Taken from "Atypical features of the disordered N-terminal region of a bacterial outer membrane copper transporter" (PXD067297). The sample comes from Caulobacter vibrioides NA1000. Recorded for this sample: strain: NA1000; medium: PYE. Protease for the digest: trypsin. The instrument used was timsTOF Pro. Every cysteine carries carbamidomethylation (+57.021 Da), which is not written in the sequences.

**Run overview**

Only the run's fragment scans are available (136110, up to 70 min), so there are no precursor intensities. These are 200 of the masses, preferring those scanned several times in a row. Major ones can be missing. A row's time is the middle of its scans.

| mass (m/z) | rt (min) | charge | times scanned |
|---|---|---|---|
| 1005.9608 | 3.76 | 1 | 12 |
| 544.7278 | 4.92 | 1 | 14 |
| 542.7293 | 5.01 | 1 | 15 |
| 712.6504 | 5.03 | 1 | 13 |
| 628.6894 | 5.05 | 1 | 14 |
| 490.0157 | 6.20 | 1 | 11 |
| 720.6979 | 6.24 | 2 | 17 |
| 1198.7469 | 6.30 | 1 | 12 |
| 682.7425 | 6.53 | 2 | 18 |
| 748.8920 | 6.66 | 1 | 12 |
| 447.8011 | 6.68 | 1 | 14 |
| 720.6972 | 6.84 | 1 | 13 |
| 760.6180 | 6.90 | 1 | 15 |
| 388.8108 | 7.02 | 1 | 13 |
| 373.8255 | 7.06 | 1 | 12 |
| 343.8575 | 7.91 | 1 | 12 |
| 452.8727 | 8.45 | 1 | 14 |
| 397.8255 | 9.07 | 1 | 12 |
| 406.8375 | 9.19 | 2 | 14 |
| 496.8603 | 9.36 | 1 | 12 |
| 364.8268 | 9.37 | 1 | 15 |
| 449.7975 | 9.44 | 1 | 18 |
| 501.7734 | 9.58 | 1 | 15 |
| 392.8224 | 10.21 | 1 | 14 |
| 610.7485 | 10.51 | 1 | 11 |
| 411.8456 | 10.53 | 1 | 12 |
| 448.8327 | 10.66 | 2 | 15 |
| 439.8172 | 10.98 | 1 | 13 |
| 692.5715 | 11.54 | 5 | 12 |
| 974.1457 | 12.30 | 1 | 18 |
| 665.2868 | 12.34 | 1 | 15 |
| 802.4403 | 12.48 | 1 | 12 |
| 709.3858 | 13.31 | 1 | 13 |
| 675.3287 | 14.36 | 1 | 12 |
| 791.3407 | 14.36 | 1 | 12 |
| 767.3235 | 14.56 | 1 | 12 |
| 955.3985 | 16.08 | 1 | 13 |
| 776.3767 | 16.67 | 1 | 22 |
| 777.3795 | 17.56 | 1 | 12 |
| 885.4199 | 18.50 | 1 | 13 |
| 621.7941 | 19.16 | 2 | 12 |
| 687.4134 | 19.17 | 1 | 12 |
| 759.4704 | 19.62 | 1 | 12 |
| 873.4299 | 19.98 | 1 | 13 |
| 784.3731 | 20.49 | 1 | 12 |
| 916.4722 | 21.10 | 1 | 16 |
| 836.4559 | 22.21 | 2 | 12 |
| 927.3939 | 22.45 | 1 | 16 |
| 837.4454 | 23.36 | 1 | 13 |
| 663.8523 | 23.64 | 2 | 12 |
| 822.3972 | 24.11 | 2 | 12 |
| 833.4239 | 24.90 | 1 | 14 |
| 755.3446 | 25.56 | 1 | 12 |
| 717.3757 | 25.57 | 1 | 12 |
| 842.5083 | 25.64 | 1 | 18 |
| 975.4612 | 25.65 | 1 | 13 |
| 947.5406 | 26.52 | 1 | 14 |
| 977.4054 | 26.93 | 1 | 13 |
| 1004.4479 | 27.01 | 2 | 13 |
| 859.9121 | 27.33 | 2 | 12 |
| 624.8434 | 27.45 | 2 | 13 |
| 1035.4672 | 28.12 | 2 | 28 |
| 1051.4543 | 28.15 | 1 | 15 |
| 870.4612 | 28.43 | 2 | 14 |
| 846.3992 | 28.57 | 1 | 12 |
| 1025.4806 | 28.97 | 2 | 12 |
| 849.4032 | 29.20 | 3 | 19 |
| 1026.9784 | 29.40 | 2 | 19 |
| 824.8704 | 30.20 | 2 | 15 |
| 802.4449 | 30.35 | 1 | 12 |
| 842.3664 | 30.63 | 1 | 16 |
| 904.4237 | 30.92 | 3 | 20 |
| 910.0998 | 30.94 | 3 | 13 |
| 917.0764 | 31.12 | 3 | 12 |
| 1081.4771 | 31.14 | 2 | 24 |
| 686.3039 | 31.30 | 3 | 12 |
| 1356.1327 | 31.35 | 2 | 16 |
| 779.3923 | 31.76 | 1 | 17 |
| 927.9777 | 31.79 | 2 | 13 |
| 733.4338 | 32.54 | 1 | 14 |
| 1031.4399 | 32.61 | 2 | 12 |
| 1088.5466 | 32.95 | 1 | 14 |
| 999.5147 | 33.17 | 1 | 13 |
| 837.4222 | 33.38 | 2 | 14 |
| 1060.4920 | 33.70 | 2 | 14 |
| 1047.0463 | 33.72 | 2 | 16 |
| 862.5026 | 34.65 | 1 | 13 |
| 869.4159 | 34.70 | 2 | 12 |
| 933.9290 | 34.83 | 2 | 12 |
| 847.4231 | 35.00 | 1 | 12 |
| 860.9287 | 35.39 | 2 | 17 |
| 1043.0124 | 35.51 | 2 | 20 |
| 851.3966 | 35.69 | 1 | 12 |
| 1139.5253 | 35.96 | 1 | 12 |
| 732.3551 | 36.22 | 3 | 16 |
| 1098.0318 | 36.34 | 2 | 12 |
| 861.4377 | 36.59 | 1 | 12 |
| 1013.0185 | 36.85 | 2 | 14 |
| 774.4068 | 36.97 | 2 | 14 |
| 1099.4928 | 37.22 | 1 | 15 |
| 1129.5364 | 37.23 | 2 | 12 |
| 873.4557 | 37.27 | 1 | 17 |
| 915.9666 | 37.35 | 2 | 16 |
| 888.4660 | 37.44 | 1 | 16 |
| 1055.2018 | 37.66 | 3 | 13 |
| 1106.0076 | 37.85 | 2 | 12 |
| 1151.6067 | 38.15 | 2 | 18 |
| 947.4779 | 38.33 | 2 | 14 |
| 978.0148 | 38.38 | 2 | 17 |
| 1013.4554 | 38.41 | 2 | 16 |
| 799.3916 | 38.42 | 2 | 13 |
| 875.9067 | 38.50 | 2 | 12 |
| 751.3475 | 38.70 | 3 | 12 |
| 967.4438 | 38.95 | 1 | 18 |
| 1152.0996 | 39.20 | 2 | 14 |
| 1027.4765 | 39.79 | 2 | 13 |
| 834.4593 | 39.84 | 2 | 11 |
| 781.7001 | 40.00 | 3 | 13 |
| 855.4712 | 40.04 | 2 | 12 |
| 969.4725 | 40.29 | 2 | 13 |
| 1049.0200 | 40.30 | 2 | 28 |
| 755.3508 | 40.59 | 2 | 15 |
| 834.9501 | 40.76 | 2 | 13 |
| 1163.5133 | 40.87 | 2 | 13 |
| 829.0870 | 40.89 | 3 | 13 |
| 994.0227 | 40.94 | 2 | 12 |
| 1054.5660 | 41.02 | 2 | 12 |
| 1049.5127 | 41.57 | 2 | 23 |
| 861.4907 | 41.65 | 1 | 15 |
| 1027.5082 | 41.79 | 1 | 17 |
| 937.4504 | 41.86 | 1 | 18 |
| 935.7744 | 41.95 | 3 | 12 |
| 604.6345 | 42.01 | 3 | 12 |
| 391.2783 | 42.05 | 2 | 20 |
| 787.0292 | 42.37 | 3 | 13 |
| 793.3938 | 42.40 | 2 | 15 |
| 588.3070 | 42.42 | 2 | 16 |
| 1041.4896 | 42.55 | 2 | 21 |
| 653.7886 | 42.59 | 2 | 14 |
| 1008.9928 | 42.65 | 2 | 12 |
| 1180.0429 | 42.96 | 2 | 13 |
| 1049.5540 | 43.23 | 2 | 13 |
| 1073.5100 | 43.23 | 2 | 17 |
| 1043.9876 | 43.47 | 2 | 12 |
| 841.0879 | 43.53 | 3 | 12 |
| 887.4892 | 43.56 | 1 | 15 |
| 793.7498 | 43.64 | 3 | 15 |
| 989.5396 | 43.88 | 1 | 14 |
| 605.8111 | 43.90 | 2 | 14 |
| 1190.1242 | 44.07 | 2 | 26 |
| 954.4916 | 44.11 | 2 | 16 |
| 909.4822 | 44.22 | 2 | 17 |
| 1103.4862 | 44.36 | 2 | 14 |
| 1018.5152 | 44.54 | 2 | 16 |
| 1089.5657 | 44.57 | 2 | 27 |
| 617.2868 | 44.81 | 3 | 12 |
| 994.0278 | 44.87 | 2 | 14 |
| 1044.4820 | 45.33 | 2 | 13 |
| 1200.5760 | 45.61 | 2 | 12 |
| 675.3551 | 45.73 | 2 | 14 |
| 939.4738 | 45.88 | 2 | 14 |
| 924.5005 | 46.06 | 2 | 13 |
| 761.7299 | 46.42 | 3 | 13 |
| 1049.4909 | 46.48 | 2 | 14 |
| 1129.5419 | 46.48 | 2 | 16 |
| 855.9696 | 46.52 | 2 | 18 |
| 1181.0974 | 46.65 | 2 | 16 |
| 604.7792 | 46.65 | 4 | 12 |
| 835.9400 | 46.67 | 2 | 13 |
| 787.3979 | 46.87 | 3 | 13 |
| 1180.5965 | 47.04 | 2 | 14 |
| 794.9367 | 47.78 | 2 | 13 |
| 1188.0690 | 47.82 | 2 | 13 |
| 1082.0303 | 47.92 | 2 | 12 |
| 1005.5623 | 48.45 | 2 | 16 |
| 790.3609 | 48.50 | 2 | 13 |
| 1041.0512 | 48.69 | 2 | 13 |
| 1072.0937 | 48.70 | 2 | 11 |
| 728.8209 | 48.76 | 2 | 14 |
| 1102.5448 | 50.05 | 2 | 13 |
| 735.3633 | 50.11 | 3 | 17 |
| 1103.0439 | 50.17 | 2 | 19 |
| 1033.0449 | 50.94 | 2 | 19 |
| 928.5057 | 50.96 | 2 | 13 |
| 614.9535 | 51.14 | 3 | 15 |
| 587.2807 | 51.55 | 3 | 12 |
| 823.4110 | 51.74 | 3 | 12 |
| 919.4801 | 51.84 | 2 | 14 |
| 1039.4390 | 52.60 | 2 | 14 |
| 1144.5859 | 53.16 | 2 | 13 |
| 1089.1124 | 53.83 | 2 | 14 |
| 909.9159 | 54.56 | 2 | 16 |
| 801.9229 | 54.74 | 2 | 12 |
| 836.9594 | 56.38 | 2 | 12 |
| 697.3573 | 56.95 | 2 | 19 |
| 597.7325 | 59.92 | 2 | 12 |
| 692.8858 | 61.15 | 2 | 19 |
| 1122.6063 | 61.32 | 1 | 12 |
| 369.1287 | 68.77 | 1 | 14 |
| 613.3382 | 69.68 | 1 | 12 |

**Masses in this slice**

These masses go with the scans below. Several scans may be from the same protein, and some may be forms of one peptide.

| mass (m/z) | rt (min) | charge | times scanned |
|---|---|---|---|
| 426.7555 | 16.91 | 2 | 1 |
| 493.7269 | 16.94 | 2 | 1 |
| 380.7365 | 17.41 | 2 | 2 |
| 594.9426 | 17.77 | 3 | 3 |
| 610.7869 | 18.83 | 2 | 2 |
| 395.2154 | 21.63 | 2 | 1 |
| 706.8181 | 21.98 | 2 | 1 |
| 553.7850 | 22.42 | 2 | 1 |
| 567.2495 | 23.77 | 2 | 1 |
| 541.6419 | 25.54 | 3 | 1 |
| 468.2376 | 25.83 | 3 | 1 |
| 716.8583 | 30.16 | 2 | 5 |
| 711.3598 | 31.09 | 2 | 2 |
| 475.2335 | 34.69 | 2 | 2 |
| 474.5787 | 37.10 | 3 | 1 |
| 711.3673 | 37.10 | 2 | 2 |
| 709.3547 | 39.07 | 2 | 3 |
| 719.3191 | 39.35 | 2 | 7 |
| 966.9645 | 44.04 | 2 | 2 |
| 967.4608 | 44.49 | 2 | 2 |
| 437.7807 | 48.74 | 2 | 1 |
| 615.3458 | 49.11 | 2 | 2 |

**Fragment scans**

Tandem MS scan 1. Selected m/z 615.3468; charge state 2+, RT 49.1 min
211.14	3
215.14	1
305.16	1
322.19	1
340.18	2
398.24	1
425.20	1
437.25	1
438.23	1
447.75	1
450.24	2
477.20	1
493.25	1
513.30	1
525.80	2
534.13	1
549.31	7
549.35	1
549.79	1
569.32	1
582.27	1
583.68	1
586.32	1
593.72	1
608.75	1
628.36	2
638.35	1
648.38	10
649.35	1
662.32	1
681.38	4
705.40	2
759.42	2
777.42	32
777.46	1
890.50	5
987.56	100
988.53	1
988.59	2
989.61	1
Peak labels: 322.19 = y2, 549.31 = y4, 648.38 = y5, 777.42 = y6, 890.50 = y7, 987.56 = y8, 340.18 = b3, 681.38 = b6, 305.16 = y2-NH3, 759.42 = y6-H2O, 437.25 = y7-NH3++, 549.79 = y9-H2O++, 215.14 = a2, 211.14 = int PI
Best match: LEPIEVNLFR (99%)
Protein: Acyl-CoA thioesterase 2 (CCNA_03764, A0A0H3CDZ4)

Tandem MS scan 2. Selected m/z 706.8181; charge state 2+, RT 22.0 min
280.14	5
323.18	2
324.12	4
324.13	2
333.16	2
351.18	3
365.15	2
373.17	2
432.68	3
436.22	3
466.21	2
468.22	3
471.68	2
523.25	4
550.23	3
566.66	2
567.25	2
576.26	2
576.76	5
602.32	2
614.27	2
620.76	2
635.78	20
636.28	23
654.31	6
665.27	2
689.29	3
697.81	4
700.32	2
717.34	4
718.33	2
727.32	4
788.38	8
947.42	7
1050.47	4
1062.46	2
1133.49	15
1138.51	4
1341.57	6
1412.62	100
Peak labels: 436.22 = y4, 523.25 = y5, 947.42 = y8, 1062.46 = y9, 1133.49 = y10, 567.25 = y10++, 635.78 = y11++, 1341.57 = y12, 280.14 = b3, 351.18 = b4, 466.21 = b5, 727.32 = b7, 333.16 = b4-H2O, 323.18 = a4, 697.81 = precursor-H2O++, 1412.62 = precursor, 324.13 = int HAD, 636.28 = y11++ M+1
Best match: AAHADFNYSTGMK (99%)
Protein: Cytochrome c2 (CCNA_03030, A0A0H3CC26)

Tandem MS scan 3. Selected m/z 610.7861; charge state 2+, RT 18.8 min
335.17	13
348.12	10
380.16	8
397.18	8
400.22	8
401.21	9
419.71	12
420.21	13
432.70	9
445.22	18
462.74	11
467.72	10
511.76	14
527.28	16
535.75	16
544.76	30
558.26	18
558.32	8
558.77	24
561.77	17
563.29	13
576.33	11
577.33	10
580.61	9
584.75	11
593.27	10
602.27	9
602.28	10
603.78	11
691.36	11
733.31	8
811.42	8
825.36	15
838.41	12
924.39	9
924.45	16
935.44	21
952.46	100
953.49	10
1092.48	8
Peak labels: 924.39 = y8, 1092.48 = y10, 576.33 = b6, 691.36 = b7, 838.41 = b8, 419.71 = b8++, 952.46 = b9, 558.26 = b10++, 558.32 = b6-H2O, 935.44 = b9-NH3, 467.72 = b9-H2O++, 602.28 = precursor-NH3++, 420.21 = b8++ M+1
Best match: KPAAHADFNYS (99%)
Protein: Cytochrome c2 (CCNA_03030, A0A0H3CC26)

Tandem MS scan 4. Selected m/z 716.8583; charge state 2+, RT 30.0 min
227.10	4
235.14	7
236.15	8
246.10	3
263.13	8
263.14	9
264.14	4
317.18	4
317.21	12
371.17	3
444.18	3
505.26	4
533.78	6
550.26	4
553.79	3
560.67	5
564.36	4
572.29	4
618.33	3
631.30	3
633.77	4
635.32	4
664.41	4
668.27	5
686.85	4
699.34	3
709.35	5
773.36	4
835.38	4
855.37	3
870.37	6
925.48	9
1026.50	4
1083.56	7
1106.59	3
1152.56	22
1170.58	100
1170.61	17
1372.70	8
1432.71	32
Peak labels: 317.21 = y3, 664.41 = y6, 925.48 = y8, 1083.56 = y10, 1170.58 = y11, 635.32 = y12++, 263.14 = b2, 870.37 = b8, 505.26 = y9-NH3++, 533.78 = y10-NH3++, 1106.59 = y11-CH4SO, 1152.56 = y11-H2O, 235.14 = a2, 1432.71 = precursor
Best match: YVSGTNM(+15.99)TFVGLK (99%)
Protein: Cytochrome c2 (CCNA_03030, A0A0H3CC26)

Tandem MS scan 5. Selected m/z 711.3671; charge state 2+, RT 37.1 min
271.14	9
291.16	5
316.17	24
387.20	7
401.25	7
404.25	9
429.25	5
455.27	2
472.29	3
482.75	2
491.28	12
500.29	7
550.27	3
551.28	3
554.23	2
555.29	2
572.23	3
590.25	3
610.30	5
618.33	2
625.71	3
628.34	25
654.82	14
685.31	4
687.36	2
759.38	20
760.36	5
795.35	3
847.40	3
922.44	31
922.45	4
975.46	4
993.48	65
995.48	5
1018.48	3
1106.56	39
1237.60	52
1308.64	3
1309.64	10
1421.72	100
Peak labels: 291.16 = y3, 404.25 = y4, 491.28 = y5, 628.34 = y6, 759.38 = y7, 922.44 = y8, 993.48 = y9, 1106.56 = y10, 1237.60 = y11, 1308.64 = y12, 654.82 = y12++, 316.17 = b3, 429.25 = b4, 500.29 = b5, 1018.48 = b9, 975.46 = y9-H2O, 610.30 = y11-H2O++, 401.25 = a4, 472.29 = a5, 1421.72 = precursor, 387.20 = int AMIA
Best match: IAMIAYMHSLGSK (99%)
Protein: Cytochrome c2 (CCNA_03030, A0A0H3CC26)

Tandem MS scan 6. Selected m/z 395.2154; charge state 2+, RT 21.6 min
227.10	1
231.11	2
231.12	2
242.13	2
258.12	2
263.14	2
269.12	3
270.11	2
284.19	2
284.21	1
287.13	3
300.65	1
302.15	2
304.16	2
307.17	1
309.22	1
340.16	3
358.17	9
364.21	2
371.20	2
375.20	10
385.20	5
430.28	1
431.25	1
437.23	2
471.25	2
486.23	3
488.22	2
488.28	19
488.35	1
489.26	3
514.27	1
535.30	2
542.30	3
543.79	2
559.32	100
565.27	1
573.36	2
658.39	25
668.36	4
Peak labels: 304.16 = y2, 375.20 = y3, 488.28 = y4, 559.32 = y5, 658.39 = y6, 302.15 = b3, 358.17 = y3-NH3, 471.25 = y4-NH3
Best match: MVAIAER (99%)
Protein: Acyl-CoA thioesterase 2 (CCNA_03764, A0A0H3CDZ4)

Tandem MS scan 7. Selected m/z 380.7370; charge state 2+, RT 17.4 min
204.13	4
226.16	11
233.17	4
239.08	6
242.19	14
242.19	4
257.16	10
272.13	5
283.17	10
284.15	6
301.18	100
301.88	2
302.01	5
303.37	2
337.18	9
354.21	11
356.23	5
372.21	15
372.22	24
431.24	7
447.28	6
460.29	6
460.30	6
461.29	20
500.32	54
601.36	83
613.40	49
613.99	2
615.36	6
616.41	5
Peak labels: 204.13 = y2, 301.18 = y3, 372.22 = y4, 500.32 = y5, 613.40 = y6, 460.29 = b4, 283.17 = y3-H2O, 284.15 = y3-NH3, 354.21 = y4-H2O, 233.17 = a2, 242.19 = int LK
Best match: FLKAPGK (99%)
Protein: Cytochrome c2 (CCNA_03030, A0A0H3CC26)

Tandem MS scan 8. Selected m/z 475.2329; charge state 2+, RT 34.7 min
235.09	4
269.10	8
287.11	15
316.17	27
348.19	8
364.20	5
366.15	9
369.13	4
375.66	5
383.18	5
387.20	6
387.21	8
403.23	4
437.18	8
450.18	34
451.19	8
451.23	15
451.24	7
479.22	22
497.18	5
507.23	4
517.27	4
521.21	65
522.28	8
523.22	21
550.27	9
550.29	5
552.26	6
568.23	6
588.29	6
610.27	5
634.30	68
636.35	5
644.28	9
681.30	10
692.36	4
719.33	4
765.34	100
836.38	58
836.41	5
Relative to scan 5, this peptide measures about 472.27 Da lighter. The peaks in common include scan 5's b3. Moved by the same mass: that scan's y7 to 287.11 (y2 here), y8 to 450.18 (y3 here), y9 to 521.21 (y4 here), y10 to 634.30 (y5 here), y11 to 765.34 (y6 here).
Peak labels: 287.11 = y2, 450.18 = y3, 521.21 = y4, 634.30 = y5, 765.34 = y6, 383.18 = y6++, 836.38 = y7, 316.17 = b3, 269.10 = y2-H2O, 366.15 = int AYM
Best match: IAMIAYMH (99%)
Protein: Cytochrome c2 (CCNA_03030, A0A0H3CC26)

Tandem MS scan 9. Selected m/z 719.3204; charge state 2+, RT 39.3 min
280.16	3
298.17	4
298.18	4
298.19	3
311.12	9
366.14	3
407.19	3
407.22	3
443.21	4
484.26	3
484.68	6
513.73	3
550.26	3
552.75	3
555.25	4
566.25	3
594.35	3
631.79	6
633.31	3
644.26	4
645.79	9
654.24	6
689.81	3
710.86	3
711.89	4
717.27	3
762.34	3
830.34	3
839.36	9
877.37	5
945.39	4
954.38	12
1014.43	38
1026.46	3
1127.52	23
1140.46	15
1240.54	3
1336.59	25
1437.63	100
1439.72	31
Peak labels: 311.12 = y2, 839.36 = y6, 954.38 = y7, 1140.46 = y8, 1336.59 = y10, 298.18 = b3, 484.26 = b4, 762.34 = b6, 877.37 = b7, 1014.43 = b8, 1127.52 = b9, 645.79 = b10++, 280.16 = b3-H2O, 555.25 = b9-H2O++, 1437.63 = precursor
Best match: TPVWDYDHLYE (99%)
Protein: Cytochrome c2 (CCNA_03030, A0A0H3CC26)

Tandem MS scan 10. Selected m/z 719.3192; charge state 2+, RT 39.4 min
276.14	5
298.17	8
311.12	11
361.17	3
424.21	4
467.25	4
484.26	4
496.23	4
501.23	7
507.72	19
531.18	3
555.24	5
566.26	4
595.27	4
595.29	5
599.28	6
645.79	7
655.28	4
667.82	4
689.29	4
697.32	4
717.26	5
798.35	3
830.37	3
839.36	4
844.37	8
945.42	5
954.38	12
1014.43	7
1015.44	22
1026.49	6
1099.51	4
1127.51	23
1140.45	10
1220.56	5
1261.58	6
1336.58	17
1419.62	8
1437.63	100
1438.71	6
The same precursor as scan 9 and at about the same time. Shared peaks include scan 9's b8, b9, b10++, y2, y6, y7, y8 and y10.
Peak labels: 311.12 = y2, 424.21 = y3, 839.36 = y6, 954.38 = y7, 1140.45 = y8, 1336.58 = y10, 484.26 = b4, 599.28 = b5, 1014.43 = b8, 507.72 = b8++, 1127.51 = b9, 645.79 = b10++, 1099.51 = a9, 1437.63 = precursor, 531.18 = int DYDH
Best match: TPVWDYDHLYE (99%)
Protein: Cytochrome c2 (CCNA_03030, A0A0H3CC26)

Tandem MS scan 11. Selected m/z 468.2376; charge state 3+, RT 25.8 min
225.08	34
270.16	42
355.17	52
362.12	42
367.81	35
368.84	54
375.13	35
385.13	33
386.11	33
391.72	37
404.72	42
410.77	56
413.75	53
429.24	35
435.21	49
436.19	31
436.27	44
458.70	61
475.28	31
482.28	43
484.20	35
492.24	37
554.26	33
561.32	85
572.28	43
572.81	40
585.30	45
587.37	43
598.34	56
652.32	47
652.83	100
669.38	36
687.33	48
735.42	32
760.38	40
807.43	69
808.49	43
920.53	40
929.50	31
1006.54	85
Peak labels: 598.34 = y4, 669.38 = y5, 1006.54 = y8, 652.32 = y10++, 484.20 = b4
Best match: VCHSLHAYFIR (85%) / something unlisted (15%)
Protein: Acyl-CoA thioesterase 2 (CCNA_03764, A0A0H3CDZ4)

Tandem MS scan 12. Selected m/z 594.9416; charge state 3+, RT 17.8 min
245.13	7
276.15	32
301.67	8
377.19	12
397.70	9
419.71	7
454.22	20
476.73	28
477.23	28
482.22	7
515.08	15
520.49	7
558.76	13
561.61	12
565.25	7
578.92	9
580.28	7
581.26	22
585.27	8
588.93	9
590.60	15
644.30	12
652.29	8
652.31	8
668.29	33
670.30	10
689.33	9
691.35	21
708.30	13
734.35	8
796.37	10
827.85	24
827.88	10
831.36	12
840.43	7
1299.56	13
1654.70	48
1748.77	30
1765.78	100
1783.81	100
Compared with scan 3, this peptide measures about 562.25 Da heavier. Shared peaks include that scan's b7 and b8++. Moved by the same mass: that scan's y10 to 1654.70 (y15 here).
Peak labels: 276.15 = y2, 581.26 = y5, 668.29 = y6, 831.36 = y7, 708.30 = y12++, 1654.70 = y15, 827.85 = y15++, 691.35 = b7, 419.71 = b8++, 476.73 = b9++, 652.31 = b12++, 588.93 = precursor-H2O+++, 377.19 = int PAAH, 477.23 = b9++ M+1
Best match: KPAAHADFNYSTGM(+15.99)KE (99%)
Protein: Cytochrome c2 (CCNA_03030, A0A0H3CC26)

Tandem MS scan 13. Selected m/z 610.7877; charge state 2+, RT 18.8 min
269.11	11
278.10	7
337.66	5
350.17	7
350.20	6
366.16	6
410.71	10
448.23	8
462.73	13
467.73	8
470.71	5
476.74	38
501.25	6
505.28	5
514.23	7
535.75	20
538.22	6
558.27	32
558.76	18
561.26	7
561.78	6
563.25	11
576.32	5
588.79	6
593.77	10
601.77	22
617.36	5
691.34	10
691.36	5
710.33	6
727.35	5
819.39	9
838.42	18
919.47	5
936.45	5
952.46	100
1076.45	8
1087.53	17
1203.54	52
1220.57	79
The same precursor as scan 3 and at about the same time. The peaks in common include that scan's b6, b7, b8, b9 and b10++.
Peak labels: 269.11 = y2, 505.28 = b5, 576.32 = b6, 691.36 = b7, 838.42 = b8, 952.46 = b9, 476.74 = b9++, 558.27 = b10++, 538.22 = y10-NH3++, 337.66 = b7-NH3++, 410.71 = b8-H2O++, 467.73 = b9-H2O++, 1220.57 = precursor
Best match: KPAAHADFNYS (98%)
Protein: Cytochrome c2 (CCNA_03030, A0A0H3CC26)

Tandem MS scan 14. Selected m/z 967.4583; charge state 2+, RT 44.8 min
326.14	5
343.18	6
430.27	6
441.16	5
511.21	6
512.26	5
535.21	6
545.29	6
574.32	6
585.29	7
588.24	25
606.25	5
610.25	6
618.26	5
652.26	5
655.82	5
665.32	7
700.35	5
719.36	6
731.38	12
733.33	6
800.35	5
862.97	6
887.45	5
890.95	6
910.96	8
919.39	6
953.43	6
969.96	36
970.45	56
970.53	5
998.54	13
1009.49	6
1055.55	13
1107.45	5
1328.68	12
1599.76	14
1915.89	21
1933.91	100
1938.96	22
Peak labels: 731.38 = y6, 998.54 = y9, 1055.55 = y10, 1599.76 = y16, 535.21 = b5, 606.25 = b6, 655.82 = y13-NH3++, 588.24 = b6-H2O
Best match: FDASNANGTGPGLWDVVGR as its M+1 isotope (60%) / FDASNAN(+0.98)GTGPGLWDVVGR (30%) / something unlisted (10%)
Deamidation and a 13C precursor both add about 1 Da.
Protein: Cytochrome c2 (CCNA_03030, A0A0H3CC26)

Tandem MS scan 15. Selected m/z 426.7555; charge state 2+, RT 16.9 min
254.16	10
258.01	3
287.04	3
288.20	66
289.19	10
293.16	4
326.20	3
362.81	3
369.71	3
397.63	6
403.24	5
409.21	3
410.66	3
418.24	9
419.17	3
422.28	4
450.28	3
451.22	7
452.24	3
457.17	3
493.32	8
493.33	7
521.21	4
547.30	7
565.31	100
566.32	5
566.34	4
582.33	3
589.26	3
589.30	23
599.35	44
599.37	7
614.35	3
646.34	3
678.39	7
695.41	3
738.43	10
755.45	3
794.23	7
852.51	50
Peak labels: 288.20 = y2, 599.35 = y5, 755.45 = y6, 254.16 = b2, 450.28 = b4, 565.31 = b5, 678.39 = b6, 738.43 = y6-NH3, 369.71 = y6-NH3++, 547.30 = b5-H2O, 422.28 = a4, 418.24 = precursor-NH3++
Best match: PRPVDIR (98%)
Protein: Acyl-CoA thioesterase 2 (CCNA_03764, A0A0H3CDZ4)

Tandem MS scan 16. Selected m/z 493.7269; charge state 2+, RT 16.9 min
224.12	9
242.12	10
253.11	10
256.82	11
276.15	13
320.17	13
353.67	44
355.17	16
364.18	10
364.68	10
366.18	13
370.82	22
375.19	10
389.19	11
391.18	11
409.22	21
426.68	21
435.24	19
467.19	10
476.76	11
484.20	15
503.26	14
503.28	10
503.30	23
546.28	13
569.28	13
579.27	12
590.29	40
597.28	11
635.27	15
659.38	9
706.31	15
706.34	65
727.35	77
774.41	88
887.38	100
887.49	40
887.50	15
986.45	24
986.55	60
Peak labels: 503.26 = y4, 590.29 = y5, 727.35 = y6, 364.18 = y6++, 887.38 = y7, 484.20 = b4, 597.28 = b5, 355.17 = y6-H2O++, 579.27 = b5-H2O, 986.45 = precursor, 409.22 = int SLHA
Best match: VCHSLHAY (99%)
Protein: Acyl-CoA thioesterase 2 (CCNA_03764, A0A0H3CDZ4)

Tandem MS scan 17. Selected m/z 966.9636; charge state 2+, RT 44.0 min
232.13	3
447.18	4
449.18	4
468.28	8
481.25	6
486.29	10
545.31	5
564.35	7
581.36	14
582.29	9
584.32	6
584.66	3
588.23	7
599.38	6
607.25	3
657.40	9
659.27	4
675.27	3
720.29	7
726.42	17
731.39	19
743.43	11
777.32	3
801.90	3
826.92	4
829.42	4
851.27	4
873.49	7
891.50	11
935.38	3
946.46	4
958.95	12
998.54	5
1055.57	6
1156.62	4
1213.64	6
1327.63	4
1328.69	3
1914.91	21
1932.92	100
Peak labels: 545.31 = y5, 731.39 = y6, 998.54 = y9, 1055.57 = y10, 1156.62 = y11, 1213.64 = y12, 720.29 = b7, 777.32 = b8, 935.38 = b10, 826.92 = y17-H2O++, 588.23 = b6-H2O, 1932.92 = precursor
Best match: FDASNANGTGPGLWDVVGR (90%)
Protein: Cytochrome c2 (CCNA_03030, A0A0H3CC26)

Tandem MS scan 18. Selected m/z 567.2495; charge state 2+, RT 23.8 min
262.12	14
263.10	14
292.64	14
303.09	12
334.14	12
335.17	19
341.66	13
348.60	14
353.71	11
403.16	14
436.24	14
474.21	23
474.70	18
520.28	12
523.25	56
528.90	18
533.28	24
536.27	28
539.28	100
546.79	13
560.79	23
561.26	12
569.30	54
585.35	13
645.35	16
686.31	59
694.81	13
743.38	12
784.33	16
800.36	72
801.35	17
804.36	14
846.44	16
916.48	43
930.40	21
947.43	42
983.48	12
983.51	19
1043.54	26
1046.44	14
Peak labels: 335.17 = y3, 523.25 = y5, 686.31 = y6, 800.36 = y7, 947.43 = y8, 474.21 = y8++, 334.14 = b3, 930.40 = y8-NH3
Best match: ADFNYSTGMK (99%)
Protein: Cytochrome c2 (CCNA_03030, A0A0H3CC26)

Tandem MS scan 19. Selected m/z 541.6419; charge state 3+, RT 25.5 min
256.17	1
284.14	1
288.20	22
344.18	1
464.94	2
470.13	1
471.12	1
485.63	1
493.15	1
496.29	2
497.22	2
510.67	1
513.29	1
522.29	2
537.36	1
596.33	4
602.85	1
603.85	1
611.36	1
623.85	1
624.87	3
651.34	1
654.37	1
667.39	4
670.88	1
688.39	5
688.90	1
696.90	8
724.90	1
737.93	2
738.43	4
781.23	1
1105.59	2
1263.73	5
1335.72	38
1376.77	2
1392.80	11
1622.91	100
Peak labels: 288.20 = y2, 1392.80 = y12, 696.90 = y12++, 464.94 = y12+++, 1335.72 = b12, 724.90 = b13++, 496.29 = y8-NH3++, 596.33 = y10-NH3++, 688.39 = y12-NH3++, 737.93 = y13-NH3++, 284.14 = b3-H2O, 1622.91 = precursor, 256.17 = int AIA
Best match: MVAIAERPRPVDIR (60%) / something unlisted (40%)
Protein: Acyl-CoA thioesterase 2 (CCNA_03764, A0A0H3CDZ4), if the peptide is right

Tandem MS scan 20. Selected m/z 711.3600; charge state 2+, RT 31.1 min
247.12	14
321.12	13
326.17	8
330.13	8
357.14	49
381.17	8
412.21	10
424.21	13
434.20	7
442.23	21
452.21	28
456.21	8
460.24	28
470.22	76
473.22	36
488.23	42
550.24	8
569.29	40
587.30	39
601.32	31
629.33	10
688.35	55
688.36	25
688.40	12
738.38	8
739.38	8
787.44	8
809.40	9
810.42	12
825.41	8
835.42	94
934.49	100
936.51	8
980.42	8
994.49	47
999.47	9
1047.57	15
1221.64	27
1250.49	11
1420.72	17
Peak labels: 247.12 = y2, 473.22 = y4, 601.32 = y5, 688.35 = y6, 835.42 = y7, 934.49 = y8, 1047.57 = y9, 1221.64 = y11, 488.23 = b5, 587.30 = b6, 357.14 = b4-H2O, 470.22 = b5-H2O, 569.29 = b6-H2O, 629.33 = b12-NH3++, 460.24 = a5, 326.17 = int PEV, 442.23 = int SKPE
Best match: EASSIVFSKPEVE (99%)
Protein: Cytochrome c2 (CCNA_03030, A0A0H3CC26)

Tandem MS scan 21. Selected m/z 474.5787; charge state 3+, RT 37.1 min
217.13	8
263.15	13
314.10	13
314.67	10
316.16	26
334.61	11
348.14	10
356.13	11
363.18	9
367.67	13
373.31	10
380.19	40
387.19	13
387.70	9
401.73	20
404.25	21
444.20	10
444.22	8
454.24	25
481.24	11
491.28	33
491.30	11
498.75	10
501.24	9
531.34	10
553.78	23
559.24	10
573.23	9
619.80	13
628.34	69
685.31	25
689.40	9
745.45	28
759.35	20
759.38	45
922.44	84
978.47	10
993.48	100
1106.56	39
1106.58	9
Same neutral mass as scan 5, at another charge and at about the same time. The peaks in common include that scan's b3, y4, y5, y6, y7, y8, y9 and y10.
Peak labels: 404.25 = y4, 491.28 = y5, 628.34 = y6, 314.67 = y6++, 759.38 = y7, 380.19 = y7++, 922.44 = y8, 993.48 = y9, 1106.56 = y10, 553.78 = y10++, 316.16 = b3
Best match: IAMIAYMHSLGSK (99%)
Protein: Cytochrome c2 (CCNA_03030, A0A0H3CC26)

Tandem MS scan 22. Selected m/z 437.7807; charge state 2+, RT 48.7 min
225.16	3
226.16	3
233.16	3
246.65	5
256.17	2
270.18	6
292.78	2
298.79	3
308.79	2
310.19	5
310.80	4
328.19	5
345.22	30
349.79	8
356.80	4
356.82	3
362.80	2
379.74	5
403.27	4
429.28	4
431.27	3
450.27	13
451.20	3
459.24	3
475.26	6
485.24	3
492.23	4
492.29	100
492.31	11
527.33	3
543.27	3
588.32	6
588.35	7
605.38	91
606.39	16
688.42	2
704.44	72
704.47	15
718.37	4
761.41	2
Peak labels: 345.22 = y3, 492.29 = y4, 246.65 = y4++, 605.38 = y5, 704.44 = y6, 270.18 = b3, 328.19 = y3-NH3, 475.26 = y4-NH3, 588.35 = y5-NH3, 431.27 = int IFGL
Best match: GLVIFGLR (98%)
Protein: Cytochrome c2 (CCNA_03030, A0A0H3CC26)

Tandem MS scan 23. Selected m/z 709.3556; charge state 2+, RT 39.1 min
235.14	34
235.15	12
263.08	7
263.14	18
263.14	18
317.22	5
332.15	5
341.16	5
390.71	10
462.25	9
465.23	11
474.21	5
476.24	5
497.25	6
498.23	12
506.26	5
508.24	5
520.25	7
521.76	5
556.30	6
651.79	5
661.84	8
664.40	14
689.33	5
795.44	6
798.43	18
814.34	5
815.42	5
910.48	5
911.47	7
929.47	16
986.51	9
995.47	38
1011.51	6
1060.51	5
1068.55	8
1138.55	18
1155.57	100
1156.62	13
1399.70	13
Compared with scan 4, the neutral mass is about 15.01 Da lighter. The peaks in common include scan 4's b2, y3 and y6. Shifted by that mass: scan 4's y8 to 910.48, y10 to 1068.55, y11 to 1155.57.
Peak labels: 317.22 = y3, 664.40 = y6, 795.44 = y7, 910.48 = y8, 1011.51 = y9, 506.26 = y9++, 1068.55 = y10, 1155.57 = y11, 263.14 = b2, 508.24 = b5, 497.25 = y9-H2O++, 1138.55 = y11-NH3, 235.14 = a2
Best match: YVSGTN(+0.98)MTFVGLK (98%)
Protein: Cytochrome c2 (CCNA_03030, A0A0H3CC26)

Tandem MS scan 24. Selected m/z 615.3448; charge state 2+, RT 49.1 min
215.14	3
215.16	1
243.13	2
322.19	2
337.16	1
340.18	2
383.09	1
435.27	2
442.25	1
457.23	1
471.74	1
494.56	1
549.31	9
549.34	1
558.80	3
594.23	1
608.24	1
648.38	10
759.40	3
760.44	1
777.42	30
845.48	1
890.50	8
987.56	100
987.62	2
Same precursor as scan 1 and at about the same time. Recurring here: that scan's b3, y2, y4, y5, y6, y7 and y8.
Peak labels: 322.19 = y2, 435.27 = y3, 549.31 = y4, 648.38 = y5, 777.42 = y6, 890.50 = y7, 987.56 = y8, 558.80 = y9++, 340.18 = b3, 759.40 = y6-H2O, 215.14 = a2
Best match: LEPIEVNLFR (99%)
Protein: Acyl-CoA thioesterase 2 (CCNA_03764, A0A0H3CDZ4)

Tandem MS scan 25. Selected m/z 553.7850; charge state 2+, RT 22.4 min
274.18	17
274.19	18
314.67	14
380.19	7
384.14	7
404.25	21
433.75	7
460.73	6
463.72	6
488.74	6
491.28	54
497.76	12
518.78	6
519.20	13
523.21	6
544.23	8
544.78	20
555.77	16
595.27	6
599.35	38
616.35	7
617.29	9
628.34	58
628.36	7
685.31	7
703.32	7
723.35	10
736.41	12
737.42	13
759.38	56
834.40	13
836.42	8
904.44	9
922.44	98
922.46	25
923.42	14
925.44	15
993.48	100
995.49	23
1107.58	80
Compared with scan 21, this peptide measures about 315.16 Da lighter. Recurring here: scan 21's y4, y5, y6, y6++, y7, y7++, y8 and y9.
Peak labels: 404.25 = y4, 491.28 = y5, 628.34 = y6, 314.67 = y6++, 759.38 = y7, 380.19 = y7++, 922.44 = y8, 993.48 = y9, 703.32 = b6, 904.44 = y8-H2O, 488.74 = y9-NH3++, 685.31 = b6-H2O, 544.78 = precursor-H2O++
Best match: IAYMHSLGSK (99%)
Protein: Cytochrome c2 (CCNA_03030, A0A0H3CC26)

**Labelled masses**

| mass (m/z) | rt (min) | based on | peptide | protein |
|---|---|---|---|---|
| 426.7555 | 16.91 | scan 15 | PRPVDIR | Acyl-CoA thioesterase 2 (A0A0H3CDZ4) |
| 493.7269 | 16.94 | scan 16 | VCHSLHAY | Acyl-CoA thioesterase 2 (A0A0H3CDZ4) |
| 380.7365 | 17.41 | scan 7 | FLKAPGK | Cytochrome c2 (A0A0H3CC26) |
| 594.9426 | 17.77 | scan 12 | KPAAHADFNYSTGM(+15.99)KE | Cytochrome c2 (A0A0H3CC26) |
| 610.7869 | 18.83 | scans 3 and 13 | KPAAHADFNYS | Cytochrome c2 (A0A0H3CC26) |
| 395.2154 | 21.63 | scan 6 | MVAIAER | Acyl-CoA thioesterase 2 (A0A0H3CDZ4) |
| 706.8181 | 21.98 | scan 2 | AAHADFNYSTGMK | Cytochrome c2 (A0A0H3CC26) |
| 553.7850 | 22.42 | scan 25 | IAYMHSLGSK | Cytochrome c2 (A0A0H3CC26) |
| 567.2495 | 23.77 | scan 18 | ADFNYSTGMK | Cytochrome c2 (A0A0H3CC26) |
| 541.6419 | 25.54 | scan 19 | MVAIAERPRPVDIR (uncertain) | Acyl-CoA thioesterase 2 (A0A0H3CDZ4), if the peptide is right |
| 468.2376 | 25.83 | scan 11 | VCHSLHAYFIR | Acyl-CoA thioesterase 2 (A0A0H3CDZ4) |
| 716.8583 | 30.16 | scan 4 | YVSGTNM(+15.99)TFVGLK | Cytochrome c2 (A0A0H3CC26) |
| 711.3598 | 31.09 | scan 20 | EASSIVFSKPEVE | Cytochrome c2 (A0A0H3CC26) |
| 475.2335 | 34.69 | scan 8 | IAMIAYMH | Cytochrome c2 (A0A0H3CC26) |
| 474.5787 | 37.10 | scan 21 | IAMIAYMHSLGSK | Cytochrome c2 (A0A0H3CC26) |
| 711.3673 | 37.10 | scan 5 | IAMIAYMHSLGSK | Cytochrome c2 (A0A0H3CC26) |
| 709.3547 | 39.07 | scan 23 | YVSGTN(+0.98)MTFVGLK | Cytochrome c2 (A0A0H3CC26) |
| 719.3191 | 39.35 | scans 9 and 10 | TPVWDYDHLYE | Cytochrome c2 (A0A0H3CC26) |
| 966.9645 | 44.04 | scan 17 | FDASNANGTGPGLWDVVGR | Cytochrome c2 (A0A0H3CC26) |
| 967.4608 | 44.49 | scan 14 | FDASNANGTGPGLWDVVGR as its M+1 isotope (uncertain) | Cytochrome c2 (A0A0H3CC26) |
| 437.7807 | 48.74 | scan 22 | GLVIFGLR | Cytochrome c2 (A0A0H3CC26) |
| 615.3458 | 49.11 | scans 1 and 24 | LEPIEVNLFR | Acyl-CoA thioesterase 2 (A0A0H3CDZ4) |

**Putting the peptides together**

- Scans 1, 6, 11, 15, 16 and 24: 5 peptides of Acyl-CoA thioesterase 2 (CCNA_03764, A0A0H3CDZ4). These scans cover residues 13-22, 54-64 and 146-159 of its 284 residues. Scan 19 may belong here too.
- Scans 2, 3, 4, 5, 7, 8, 9, 10, 12, 13, 14, 17, 18, 20, 21, 22, 23 and 25: 13 peptides of Cytochrome c2 (CCNA_03030, A0A0H3CC26). These scans cover residues 17-37, 87-121, 126-156 and 162-174 of its 228 residues.